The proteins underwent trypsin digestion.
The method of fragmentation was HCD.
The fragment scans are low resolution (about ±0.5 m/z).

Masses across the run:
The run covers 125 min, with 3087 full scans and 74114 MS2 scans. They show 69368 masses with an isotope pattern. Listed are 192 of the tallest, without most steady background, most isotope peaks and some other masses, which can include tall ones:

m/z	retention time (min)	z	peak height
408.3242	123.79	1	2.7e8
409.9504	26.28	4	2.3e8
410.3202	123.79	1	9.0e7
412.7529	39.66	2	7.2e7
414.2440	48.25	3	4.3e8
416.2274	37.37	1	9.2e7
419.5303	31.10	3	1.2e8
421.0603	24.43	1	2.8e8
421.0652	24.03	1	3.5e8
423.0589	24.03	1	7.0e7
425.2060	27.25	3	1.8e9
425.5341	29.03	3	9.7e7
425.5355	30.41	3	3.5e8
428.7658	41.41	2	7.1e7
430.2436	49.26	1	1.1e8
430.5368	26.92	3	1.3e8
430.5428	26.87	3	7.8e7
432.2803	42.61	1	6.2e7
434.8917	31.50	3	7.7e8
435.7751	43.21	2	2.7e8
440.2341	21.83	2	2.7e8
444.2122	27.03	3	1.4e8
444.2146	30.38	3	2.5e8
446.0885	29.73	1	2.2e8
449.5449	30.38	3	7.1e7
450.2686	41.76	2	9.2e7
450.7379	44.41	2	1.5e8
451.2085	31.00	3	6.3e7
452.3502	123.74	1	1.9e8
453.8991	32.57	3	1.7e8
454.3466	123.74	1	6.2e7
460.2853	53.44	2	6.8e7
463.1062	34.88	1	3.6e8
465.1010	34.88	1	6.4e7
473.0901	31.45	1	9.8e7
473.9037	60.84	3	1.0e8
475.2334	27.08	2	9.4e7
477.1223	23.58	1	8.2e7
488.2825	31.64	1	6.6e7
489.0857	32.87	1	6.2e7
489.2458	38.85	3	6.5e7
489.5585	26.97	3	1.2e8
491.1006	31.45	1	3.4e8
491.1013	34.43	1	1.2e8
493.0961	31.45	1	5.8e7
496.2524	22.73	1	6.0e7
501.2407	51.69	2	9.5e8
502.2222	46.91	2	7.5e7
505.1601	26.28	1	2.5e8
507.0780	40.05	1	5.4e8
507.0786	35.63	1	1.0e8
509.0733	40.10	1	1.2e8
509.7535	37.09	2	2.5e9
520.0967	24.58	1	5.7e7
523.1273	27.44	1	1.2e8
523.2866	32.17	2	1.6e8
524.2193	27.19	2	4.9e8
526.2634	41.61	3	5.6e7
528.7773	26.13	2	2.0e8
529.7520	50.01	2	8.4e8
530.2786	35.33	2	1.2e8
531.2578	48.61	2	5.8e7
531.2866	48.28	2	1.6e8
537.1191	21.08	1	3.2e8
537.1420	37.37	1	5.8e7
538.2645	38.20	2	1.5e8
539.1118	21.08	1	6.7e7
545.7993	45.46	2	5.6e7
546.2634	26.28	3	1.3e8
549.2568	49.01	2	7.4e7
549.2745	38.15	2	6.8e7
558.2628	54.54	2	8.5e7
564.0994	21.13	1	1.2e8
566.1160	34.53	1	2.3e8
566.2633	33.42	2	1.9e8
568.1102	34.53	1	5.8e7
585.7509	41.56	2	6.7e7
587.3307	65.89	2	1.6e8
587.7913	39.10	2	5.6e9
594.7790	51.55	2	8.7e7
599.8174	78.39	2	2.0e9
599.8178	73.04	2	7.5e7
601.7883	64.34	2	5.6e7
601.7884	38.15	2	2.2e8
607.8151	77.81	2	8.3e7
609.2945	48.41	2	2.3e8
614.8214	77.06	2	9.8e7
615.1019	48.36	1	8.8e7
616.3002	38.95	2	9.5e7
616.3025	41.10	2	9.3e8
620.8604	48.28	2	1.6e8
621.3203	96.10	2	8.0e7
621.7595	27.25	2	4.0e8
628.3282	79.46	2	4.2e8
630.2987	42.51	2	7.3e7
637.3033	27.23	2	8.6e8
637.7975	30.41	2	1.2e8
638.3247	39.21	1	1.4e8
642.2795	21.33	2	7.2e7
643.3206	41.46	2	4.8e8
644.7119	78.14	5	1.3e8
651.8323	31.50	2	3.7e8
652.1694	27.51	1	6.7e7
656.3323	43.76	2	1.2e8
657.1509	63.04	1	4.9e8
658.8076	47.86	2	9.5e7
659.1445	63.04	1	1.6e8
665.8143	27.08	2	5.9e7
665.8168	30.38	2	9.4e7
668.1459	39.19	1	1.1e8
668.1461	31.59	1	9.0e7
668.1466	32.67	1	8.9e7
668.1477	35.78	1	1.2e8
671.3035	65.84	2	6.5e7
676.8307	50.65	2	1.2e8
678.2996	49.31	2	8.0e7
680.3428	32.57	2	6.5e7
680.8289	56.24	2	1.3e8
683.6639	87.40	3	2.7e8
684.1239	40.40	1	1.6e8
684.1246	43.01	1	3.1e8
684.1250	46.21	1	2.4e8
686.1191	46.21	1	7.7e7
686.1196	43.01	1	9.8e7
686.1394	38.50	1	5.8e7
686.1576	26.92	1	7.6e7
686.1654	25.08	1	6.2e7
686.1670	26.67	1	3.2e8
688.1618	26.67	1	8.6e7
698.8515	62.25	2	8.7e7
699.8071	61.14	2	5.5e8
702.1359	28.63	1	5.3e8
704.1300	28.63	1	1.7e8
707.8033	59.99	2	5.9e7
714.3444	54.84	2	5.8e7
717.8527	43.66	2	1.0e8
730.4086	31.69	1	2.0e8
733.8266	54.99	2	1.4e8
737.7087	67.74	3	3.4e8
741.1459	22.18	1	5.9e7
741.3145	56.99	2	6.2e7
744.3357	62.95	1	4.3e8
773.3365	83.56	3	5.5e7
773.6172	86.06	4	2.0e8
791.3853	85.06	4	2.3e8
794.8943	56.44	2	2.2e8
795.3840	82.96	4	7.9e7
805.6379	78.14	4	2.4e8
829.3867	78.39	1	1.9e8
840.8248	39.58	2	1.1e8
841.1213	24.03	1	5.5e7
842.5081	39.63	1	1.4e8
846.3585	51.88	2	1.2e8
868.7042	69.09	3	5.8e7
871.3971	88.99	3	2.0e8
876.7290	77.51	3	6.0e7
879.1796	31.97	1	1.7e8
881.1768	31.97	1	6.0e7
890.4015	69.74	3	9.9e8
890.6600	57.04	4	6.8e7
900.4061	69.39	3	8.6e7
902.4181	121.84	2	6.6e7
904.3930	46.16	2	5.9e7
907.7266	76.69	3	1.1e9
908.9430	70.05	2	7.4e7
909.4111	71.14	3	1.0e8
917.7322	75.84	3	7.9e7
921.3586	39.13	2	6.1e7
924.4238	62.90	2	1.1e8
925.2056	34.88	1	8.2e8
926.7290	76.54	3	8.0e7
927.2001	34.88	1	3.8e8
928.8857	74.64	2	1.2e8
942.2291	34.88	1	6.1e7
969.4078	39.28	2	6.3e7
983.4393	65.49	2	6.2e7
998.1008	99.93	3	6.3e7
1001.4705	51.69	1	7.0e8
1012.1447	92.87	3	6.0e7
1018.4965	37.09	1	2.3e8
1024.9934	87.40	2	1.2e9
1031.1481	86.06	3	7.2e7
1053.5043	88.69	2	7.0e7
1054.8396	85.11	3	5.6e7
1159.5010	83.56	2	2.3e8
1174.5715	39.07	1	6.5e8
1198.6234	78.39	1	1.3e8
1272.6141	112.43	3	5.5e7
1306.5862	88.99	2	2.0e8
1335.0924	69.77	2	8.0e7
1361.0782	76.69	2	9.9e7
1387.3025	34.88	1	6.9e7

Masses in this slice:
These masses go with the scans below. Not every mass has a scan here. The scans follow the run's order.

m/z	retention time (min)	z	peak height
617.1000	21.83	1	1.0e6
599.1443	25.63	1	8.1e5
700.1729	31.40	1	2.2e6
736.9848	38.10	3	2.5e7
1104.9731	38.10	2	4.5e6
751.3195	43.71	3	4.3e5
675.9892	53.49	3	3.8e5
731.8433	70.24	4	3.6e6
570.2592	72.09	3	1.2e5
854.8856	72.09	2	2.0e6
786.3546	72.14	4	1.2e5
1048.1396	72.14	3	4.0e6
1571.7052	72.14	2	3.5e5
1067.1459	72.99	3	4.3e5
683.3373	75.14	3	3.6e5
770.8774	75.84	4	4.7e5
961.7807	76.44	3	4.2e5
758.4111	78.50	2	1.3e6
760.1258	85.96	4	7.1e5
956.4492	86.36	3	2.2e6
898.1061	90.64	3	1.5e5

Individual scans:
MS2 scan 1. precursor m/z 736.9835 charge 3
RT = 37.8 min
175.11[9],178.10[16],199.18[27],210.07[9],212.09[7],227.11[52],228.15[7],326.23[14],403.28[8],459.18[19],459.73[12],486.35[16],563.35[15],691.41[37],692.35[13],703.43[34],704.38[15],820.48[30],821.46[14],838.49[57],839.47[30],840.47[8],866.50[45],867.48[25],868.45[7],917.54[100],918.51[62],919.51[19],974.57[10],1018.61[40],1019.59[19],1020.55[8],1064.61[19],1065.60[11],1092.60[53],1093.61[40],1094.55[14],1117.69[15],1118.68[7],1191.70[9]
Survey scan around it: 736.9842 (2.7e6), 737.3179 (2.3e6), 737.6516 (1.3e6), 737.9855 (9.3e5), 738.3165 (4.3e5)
Potential peptides: {"DRVDC[Carbamidomethyl]GYPEVTPEQC[Carbamidomethyl]NNR": "99%"}
Ions assigned:
917.54	y7
918.51	y7 iso1
838.49	a7
1092.60	b9
866.50	b7
1093.61	b9 iso1
1018.61	y8
691.41	y5
703.43	b6
820.48	y6
867.48	b7 iso1
1019.59	y8 iso1
486.35	b4
704.38	b6 iso1
563.35	y4
1117.69	y9
821.46	y6 iso1
692.35	y5 iso1
175.11	y1
1191.70	b10
403.28	y3
1118.68	y9 iso1

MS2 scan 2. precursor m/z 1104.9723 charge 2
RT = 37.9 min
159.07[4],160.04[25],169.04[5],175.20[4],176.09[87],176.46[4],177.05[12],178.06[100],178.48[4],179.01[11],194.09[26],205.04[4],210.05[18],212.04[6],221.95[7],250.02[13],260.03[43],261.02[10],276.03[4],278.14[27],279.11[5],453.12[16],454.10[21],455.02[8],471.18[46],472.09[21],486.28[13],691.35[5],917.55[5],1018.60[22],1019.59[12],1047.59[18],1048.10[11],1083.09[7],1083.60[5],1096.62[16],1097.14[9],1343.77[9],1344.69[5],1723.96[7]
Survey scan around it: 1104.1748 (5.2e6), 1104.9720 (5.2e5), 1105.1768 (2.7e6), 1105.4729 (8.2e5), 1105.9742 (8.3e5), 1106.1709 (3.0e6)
The same neutral mass as scan 1, at another charge and at about the same time. Recurring here: that scan's b4, y1, y5, y7 and y8.
Potential peptides: {"DRVDC[Carbamidomethyl]GYPEVTPEQC[Carbamidomethyl]NNR": "90%"}
Ions assigned:
1018.60	y8
1047.59	y17++
486.28	b4
1019.59	y8 iso1
1343.77	y11
1723.96	y14
917.55	y7
691.35	y5
1344.69	y11 iso1
175.20	y1

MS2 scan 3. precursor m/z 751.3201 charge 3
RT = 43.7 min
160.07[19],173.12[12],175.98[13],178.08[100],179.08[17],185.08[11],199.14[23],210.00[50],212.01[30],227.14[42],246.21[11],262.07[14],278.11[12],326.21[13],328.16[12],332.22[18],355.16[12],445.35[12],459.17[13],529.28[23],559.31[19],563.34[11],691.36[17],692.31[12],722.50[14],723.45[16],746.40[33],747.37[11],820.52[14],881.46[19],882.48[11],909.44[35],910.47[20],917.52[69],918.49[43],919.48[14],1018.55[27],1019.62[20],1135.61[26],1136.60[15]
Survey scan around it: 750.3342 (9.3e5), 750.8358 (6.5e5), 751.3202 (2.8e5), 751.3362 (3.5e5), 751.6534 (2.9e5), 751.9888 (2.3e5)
Against scan 2, this peptide measures about 43.01 Da heavier. Recurring here: scan 2's y5, y7 and y8. Moved by the same mass: that scan's b4 to 529.28.
Potential peptides: {"[Carbamyl]-DRVDC[Carbamidomethyl]GYPEVTPEQC[Carbamidomethyl]NNR": "65%"}
Ions assigned:
917.52	y7
918.49	y7 iso1
909.44	b7
746.40	b6
1018.55	y8
1135.61	b9
529.28	b4
1019.62	y8 iso1
910.47	b7 iso1
881.46	a7
559.31	y9++ or b9-H2O++
691.36	y5
1136.60	b9 iso1
820.52	y6
747.37	b6 iso1
563.34	y4

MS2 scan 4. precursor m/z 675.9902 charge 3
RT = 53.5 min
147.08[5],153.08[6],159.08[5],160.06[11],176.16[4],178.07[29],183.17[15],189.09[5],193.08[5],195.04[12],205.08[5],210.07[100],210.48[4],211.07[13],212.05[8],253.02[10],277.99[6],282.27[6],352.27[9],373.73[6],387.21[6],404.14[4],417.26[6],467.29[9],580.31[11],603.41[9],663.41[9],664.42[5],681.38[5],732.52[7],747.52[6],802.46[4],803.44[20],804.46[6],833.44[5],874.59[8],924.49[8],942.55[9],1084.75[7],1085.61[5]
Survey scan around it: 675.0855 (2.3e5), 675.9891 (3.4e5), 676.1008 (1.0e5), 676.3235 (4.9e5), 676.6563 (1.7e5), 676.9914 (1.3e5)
Potential peptides: {"DHVDLTTC[Carbamidomethyl]PLAAEAQQEK": "99%"}
Ions assigned:
803.44	y7
580.31	b5
253.02	b2
603.41	y5
352.27	b3
663.41	b6-H2O
467.29	b4
942.55	b8
924.49	b8-H2O
874.59	y8
732.52	y6
1084.75	y10
387.21	y3-NH3
804.46	y7 iso1
1085.61	y10 iso1
664.42	b6-H2O iso1
147.08	y1
681.38	b6
404.14	y3

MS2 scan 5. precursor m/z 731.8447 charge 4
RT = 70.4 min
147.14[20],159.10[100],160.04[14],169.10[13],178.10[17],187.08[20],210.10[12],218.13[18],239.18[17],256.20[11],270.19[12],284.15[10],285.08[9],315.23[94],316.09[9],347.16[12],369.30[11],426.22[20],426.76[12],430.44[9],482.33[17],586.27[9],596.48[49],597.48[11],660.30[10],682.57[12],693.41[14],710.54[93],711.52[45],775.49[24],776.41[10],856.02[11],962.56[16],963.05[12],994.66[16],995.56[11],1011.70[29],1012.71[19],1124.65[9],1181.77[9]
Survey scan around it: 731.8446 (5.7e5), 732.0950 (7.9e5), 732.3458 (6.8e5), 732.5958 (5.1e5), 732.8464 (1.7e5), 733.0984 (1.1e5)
Potential peptides: unassigned

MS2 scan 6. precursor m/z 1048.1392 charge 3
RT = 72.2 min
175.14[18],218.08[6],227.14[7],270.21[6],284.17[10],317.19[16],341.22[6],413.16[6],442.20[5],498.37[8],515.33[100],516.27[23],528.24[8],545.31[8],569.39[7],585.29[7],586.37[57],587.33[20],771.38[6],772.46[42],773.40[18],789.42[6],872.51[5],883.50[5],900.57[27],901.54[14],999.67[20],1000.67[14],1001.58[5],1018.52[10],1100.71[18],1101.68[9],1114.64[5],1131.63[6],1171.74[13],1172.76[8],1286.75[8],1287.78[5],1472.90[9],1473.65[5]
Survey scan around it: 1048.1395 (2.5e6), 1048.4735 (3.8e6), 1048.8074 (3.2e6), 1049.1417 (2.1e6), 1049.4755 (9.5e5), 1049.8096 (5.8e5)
Potential peptides: {"C[Carbamidomethyl]GVLDDETQLAGGAGPEGEDATVQWAPQDR": "99%"}
Ions assigned:
515.33	y4
586.37	y5
772.46	y6
900.57	y7
516.27	y4 iso1
587.33	y5 iso1
999.67	y8
773.40	y6 iso1
175.14	y1
1100.71	y9
317.19	b3
1000.67	y8 iso1
901.54	y7 iso1
1171.74	y10
1018.52	b9
1101.68	y9 iso1
1472.90	y13
1172.76	y10 iso1
545.31	b5
1286.75	y11
498.37	y4-NH3
569.39	y5-NH3
1131.63	b10
789.42	b7
218.08	b2
1114.64	b10-NH3
1287.78	y11 iso1
872.51	b8-H2O
883.50	y7-NH3

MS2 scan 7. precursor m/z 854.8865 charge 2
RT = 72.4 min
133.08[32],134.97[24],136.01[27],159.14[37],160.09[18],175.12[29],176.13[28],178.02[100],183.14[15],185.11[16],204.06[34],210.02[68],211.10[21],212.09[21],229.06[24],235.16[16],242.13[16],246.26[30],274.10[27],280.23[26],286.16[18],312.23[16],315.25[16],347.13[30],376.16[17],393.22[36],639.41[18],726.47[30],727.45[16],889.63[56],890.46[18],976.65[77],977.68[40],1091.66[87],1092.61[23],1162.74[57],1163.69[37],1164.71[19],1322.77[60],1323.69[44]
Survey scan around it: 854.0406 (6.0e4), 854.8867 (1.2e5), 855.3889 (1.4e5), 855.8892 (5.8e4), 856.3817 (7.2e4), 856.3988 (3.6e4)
Potential peptides: {"LDGTC[Carbamidomethyl]ADSYSFVFAR": "99%"}
Ions assigned:
1091.66	y9
976.65	y8
1322.77	y11
1162.74	y10
889.63	y7
1323.69	y11 iso1
977.68	y8 iso1
1163.69	y10 iso1
393.22	y3
246.26	y2
726.47	y6
175.12	y1
136.01	immonium Y
229.06	b2
1092.61	y9 iso1
286.16	b3
639.41	y5
890.46	y7 iso1
727.45	y6 iso1

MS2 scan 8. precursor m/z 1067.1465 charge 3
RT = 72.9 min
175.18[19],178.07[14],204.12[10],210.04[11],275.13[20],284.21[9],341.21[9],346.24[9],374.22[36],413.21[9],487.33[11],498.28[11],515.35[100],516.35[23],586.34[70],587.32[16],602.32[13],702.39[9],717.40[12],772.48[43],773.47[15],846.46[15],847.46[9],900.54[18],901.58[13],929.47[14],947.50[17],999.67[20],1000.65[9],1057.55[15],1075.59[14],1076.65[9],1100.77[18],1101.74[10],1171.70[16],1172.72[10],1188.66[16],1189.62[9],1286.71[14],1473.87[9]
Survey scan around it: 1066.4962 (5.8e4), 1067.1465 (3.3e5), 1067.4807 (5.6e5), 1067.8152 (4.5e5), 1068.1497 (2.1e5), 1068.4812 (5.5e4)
Against scan 6, this peptide measures about 57.02 Da heavier. Shared peaks include that scan's y4, y5, y6, y7, y8, y9, y10 and y11. Shifted by that mass: that scan's b2 to 275.13, b3 to 374.22, b5 to 602.32, b7 to 846.46, b9 to 1075.59.
Potential peptides: {"[Carbamidomethyl]-C[Carbamidomethyl]GVLDDETQLAGGAGPEGEDATVQWAPQDR": "75%"}
Ions assigned:
515.35	y4
586.34	y5
772.48	y6
374.22	b3
516.35	y4 iso1
275.13	b2
999.67	y8
175.18	y1
900.54	y7
1100.77	y9
947.50	b8
1188.66	b10
587.32	y5 iso1
1171.70	y10
846.46	b7
773.47	y6 iso1
1057.55	b9-H2O
1286.71	y11
1075.59	b9
929.47	b8-H2O
901.58	y7 iso1
602.32	b5
717.40	b6
487.33	b4
498.28	y4-NH3
1172.72	y10 iso1
1101.74	y9 iso1
1076.65	b9 iso1
1189.62	b10 iso1
1000.65	y8 iso1
847.46	b7 iso1
346.24	a3

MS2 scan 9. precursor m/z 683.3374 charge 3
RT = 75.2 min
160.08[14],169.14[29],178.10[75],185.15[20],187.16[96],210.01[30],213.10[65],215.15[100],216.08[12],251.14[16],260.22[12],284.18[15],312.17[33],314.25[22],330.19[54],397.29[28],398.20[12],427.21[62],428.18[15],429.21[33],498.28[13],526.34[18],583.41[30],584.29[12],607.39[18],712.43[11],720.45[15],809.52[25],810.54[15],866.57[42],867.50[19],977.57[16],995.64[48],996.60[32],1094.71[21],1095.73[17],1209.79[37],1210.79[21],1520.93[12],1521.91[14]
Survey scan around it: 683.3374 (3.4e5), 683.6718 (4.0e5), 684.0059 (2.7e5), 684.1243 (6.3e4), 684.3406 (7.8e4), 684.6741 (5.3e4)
Potential peptides: {"VDVDVPDVDVEGPEWHLK": "99%"}
Ions assigned:
215.15	b2
187.16	a2
995.64	y8
866.57	y7
1209.79	y10
429.21	b4
996.60	y8 iso1
583.41	y4
397.29	y3
809.52	y6
314.25	b3
1094.71	y9
1210.79	y10 iso1
867.50	y7 iso1
607.39	b6-H2O
1095.73	y9 iso1
977.57	y8-H2O
1521.91	y13 iso1
498.28	y8++
1520.93	y13
260.22	y2
584.29	y4 iso1

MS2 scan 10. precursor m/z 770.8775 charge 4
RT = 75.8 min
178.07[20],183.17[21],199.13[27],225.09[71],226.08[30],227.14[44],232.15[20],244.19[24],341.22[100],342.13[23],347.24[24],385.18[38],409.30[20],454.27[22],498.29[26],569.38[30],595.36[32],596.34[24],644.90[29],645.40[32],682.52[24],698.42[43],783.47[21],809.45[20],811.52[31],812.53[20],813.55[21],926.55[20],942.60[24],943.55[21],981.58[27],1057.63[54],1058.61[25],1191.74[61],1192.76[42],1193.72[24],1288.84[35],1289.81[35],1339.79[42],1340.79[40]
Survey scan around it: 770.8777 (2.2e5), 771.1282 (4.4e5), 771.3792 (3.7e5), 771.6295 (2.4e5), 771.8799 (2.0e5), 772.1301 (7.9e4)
Potential peptides: {"TLSSSAVSQHQDC[Carbamidomethyl]LEQPNSAQLEPIDPK picked at isotope +1": "40%"}
Ions assigned:
1191.74	b22++
698.42	y6
811.52	y7
569.38	y5
981.58	b10-NH3
244.19	y2
454.27	y4-H2O
813.55	b15-H2O++
783.47	y14++ or y20+++
812.53	y7 iso1

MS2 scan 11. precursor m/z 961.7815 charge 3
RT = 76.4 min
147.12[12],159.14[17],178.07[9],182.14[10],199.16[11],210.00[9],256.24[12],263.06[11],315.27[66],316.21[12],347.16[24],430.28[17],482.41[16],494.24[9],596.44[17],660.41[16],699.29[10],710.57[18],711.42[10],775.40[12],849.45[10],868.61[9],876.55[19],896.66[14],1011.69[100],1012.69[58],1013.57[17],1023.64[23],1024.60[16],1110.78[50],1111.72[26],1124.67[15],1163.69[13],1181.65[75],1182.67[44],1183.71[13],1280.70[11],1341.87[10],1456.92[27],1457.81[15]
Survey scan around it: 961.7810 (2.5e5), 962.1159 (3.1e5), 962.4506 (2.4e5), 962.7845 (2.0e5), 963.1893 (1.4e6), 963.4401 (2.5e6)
Potential peptides: {"VRLLNNWDVC[Carbamidomethyl]ADM[Oxidation]VGTFTDTEDPAK": "99%"}
Ions assigned:
1011.69	b8
1181.65	y11
315.27	y3
1012.69	b8 iso1
1110.78	b9
1182.67	y11 iso1
1456.92	b12
1111.72	b9 iso1
1023.64	y9
876.55	y8
710.57	b6
596.44	b5
159.14	immonium W
430.28	y4
482.41	b4
660.41	y6
1024.60	y9 iso1
1124.67	y10
1457.81	b12 iso1
896.66	b7
256.24	b2
147.12	y1
775.40	y7
1280.70	y12
711.42	b6 iso1
1341.87	b11
868.61	a7

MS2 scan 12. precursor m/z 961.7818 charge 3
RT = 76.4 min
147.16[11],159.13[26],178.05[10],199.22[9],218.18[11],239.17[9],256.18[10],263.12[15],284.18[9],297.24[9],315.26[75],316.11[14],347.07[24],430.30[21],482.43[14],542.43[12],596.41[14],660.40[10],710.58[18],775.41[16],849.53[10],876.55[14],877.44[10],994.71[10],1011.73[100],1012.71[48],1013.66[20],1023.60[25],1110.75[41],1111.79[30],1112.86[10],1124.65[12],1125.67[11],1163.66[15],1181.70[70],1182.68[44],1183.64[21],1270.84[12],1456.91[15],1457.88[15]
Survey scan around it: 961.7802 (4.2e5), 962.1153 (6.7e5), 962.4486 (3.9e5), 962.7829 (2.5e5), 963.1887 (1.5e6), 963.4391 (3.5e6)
The same precursor as scan 11 and at about the same time. Recurring here: scan 11's y3, y4, y6, y7, y8, y9, y10 and y11.
Potential peptides: {"VRLLNNWDVC[Carbamidomethyl]ADM[Oxidation]VGTFTDTEDPAK": "99%"}
Ions assigned:
1011.73	b8
315.26	y3
1181.70	y11
1012.71	b8 iso1
1182.68	y11 iso1
1110.75	b9
1111.79	b9 iso1
159.13	immonium W
1023.60	y9
430.30	y4
710.58	b6
775.41	y7
1456.91	b12
1457.88	b12 iso1
876.55	y8
482.43	b4
596.41	b5
542.43	y5-NH3
1124.65	y10
1270.84	b10
218.18	y2
147.16	y1
256.18	b2
877.44	y8 iso1
660.40	y6
994.71	y18++
297.24	y3-H2O

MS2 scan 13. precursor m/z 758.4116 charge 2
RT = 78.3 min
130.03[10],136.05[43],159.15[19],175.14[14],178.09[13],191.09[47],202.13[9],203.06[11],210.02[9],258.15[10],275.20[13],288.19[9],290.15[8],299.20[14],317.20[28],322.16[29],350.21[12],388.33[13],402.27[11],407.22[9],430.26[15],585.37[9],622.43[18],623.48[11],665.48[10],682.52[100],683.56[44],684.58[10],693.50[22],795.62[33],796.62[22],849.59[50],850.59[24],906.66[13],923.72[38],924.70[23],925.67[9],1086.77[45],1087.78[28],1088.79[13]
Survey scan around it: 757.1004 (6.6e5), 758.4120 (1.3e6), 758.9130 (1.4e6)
Potential peptides: {"DSNLYQLPPSLLR": "99%"}
Ions assigned:
682.52	y6
1086.77	y9
683.56	y6 iso1
136.05	immonium Y
923.72	y8
795.62	y7
1087.78	y9 iso1
317.20	b3
924.70	y8 iso1
796.62	y7 iso1
430.26	b4
175.14	a2 or y1
299.20	b3-H2O
906.66	y8-NH3
203.06	b2
402.27	a4
665.48	y6-NH3
585.37	y5
288.19	y2

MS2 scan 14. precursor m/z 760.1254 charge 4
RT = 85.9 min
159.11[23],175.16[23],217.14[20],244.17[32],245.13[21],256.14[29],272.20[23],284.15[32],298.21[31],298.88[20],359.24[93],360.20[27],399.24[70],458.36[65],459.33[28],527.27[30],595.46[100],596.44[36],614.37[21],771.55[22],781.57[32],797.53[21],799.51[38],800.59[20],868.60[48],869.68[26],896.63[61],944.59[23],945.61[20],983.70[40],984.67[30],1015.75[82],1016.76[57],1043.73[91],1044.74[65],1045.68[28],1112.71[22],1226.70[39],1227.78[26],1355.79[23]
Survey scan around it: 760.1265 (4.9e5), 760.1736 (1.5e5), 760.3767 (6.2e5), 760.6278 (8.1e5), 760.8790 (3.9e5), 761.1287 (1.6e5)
Potential peptides: {"FPDALRPFVPWDQLENEDSSVHVSPR": "99%"}
Ions assigned:
595.46	y5
359.24	y3
1043.73	b9
399.24	b7++
458.36	y4
1044.74	b9 iso1
868.60	y8
983.70	y9
1226.70	y11
596.44	y5 iso1
781.57	y7
298.21	y5++
984.67	y9 iso1
459.33	y4 iso1
869.68	y8 iso1
1227.78	y11 iso1
944.59	b8
159.11	immonium W
272.20	y2
175.16	y1
1355.79	y12
1112.71	y10 or a10
797.53	b7

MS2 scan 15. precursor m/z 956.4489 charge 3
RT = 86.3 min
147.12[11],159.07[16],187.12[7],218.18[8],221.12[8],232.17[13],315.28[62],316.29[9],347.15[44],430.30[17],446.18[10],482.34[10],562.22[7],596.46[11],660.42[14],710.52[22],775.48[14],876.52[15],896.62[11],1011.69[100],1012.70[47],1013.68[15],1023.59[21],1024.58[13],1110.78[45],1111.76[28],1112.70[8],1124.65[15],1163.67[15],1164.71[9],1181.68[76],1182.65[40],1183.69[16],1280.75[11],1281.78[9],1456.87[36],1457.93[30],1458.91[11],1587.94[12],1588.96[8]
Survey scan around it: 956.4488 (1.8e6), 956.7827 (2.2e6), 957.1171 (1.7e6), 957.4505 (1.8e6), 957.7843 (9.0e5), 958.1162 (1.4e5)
Against scan 11, this peptide measures about 16.00 Da lighter. Shared peaks include scan 11's y4, y6, y7, y8, y9, y10, y11 and y12.
Potential peptides: {"VRLLNNWDVC[Carbamidomethyl]ADMVGTFTDTEDPAK": "99%"}
Ions assigned:
1011.69	b8
1181.68	y11
315.28	y3
1012.70	b8 iso1
1110.78	b9
1182.65	y11 iso1
1456.87	b12
1457.93	b12 iso1
1111.76	b9 iso1
710.52	b6
1023.59	y9
430.30	y4
159.07	immonium W
876.52	y8
1124.65	y10
1163.67	y11-H2O
660.42	y6
775.48	y7
1024.58	y9 iso1
1587.94	b13
596.46	b5
1280.75	y12
896.62	b7
147.12	y1
482.34	b4
1281.78	y12 iso1
1164.71	y11-H2O iso1
218.18	y2
1588.96	b13 iso1

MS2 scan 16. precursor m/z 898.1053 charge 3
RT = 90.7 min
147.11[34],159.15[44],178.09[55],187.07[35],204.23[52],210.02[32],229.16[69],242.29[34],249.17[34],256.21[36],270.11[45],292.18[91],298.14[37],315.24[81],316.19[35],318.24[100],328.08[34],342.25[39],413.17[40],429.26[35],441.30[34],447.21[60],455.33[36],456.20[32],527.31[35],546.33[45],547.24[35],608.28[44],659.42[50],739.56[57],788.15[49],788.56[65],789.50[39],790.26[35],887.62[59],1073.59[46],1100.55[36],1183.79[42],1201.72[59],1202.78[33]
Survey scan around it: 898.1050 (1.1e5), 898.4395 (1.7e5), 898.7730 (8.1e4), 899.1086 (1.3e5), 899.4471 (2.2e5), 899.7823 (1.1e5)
Potential peptides: {"SGFEPASLKEEMGEEAIVELVENGK": "90%"}
Ions assigned:
318.24	y3
292.18	b3
788.56	y7
447.21	y4
887.62	y8
204.23	y2
659.42	y6
546.33	y5
147.11	y1

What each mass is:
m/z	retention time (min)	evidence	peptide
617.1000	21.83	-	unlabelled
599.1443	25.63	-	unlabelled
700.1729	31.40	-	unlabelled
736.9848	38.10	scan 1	DRVDC[Carbamidomethyl]GYPEVTPEQC[Carbamidomethyl]NNR
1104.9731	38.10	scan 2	DRVDC[Carbamidomethyl]GYPEVTPEQC[Carbamidomethyl]NNR
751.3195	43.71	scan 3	[Carbamyl]-DRVDC[Carbamidomethyl]GYPEVTPEQC[Carbamidomethyl]NNR (uncertain)
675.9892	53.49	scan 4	DHVDLTTC[Carbamidomethyl]PLAAEAQQEK
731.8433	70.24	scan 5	unlabelled
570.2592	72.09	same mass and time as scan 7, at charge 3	LDGTC[Carbamidomethyl]ADSYSFVFAR
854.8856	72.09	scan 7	LDGTC[Carbamidomethyl]ADSYSFVFAR
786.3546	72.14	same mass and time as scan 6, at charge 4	C[Carbamidomethyl]GVLDDETQLAGGAGPEGEDATVQWAPQDR
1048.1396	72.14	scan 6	C[Carbamidomethyl]GVLDDETQLAGGAGPEGEDATVQWAPQDR
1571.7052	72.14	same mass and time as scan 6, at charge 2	C[Carbamidomethyl]GVLDDETQLAGGAGPEGEDATVQWAPQDR
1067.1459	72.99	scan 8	[Carbamidomethyl]-C[Carbamidomethyl]GVLDDETQLAGGAGPEGEDATVQWAPQDR (uncertain)
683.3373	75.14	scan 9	VDVDVPDVDVEGPEWHLK
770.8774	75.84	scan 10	TLSSSAVSQHQDC[Carbamidomethyl]LEQPNSAQLEPIDPK picked at isotope +1 (only a guess)
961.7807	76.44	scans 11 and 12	VRLLNNWDVC[Carbamidomethyl]ADM[Oxidation]VGTFTDTEDPAK
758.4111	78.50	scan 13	DSNLYQLPPSLLR
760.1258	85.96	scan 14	FPDALRPFVPWDQLENEDSSVHVSPR
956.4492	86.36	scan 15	VRLLNNWDVC[Carbamidomethyl]ADMVGTFTDTEDPAK
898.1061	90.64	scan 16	SGFEPASLKEEMGEEAIVELVENGK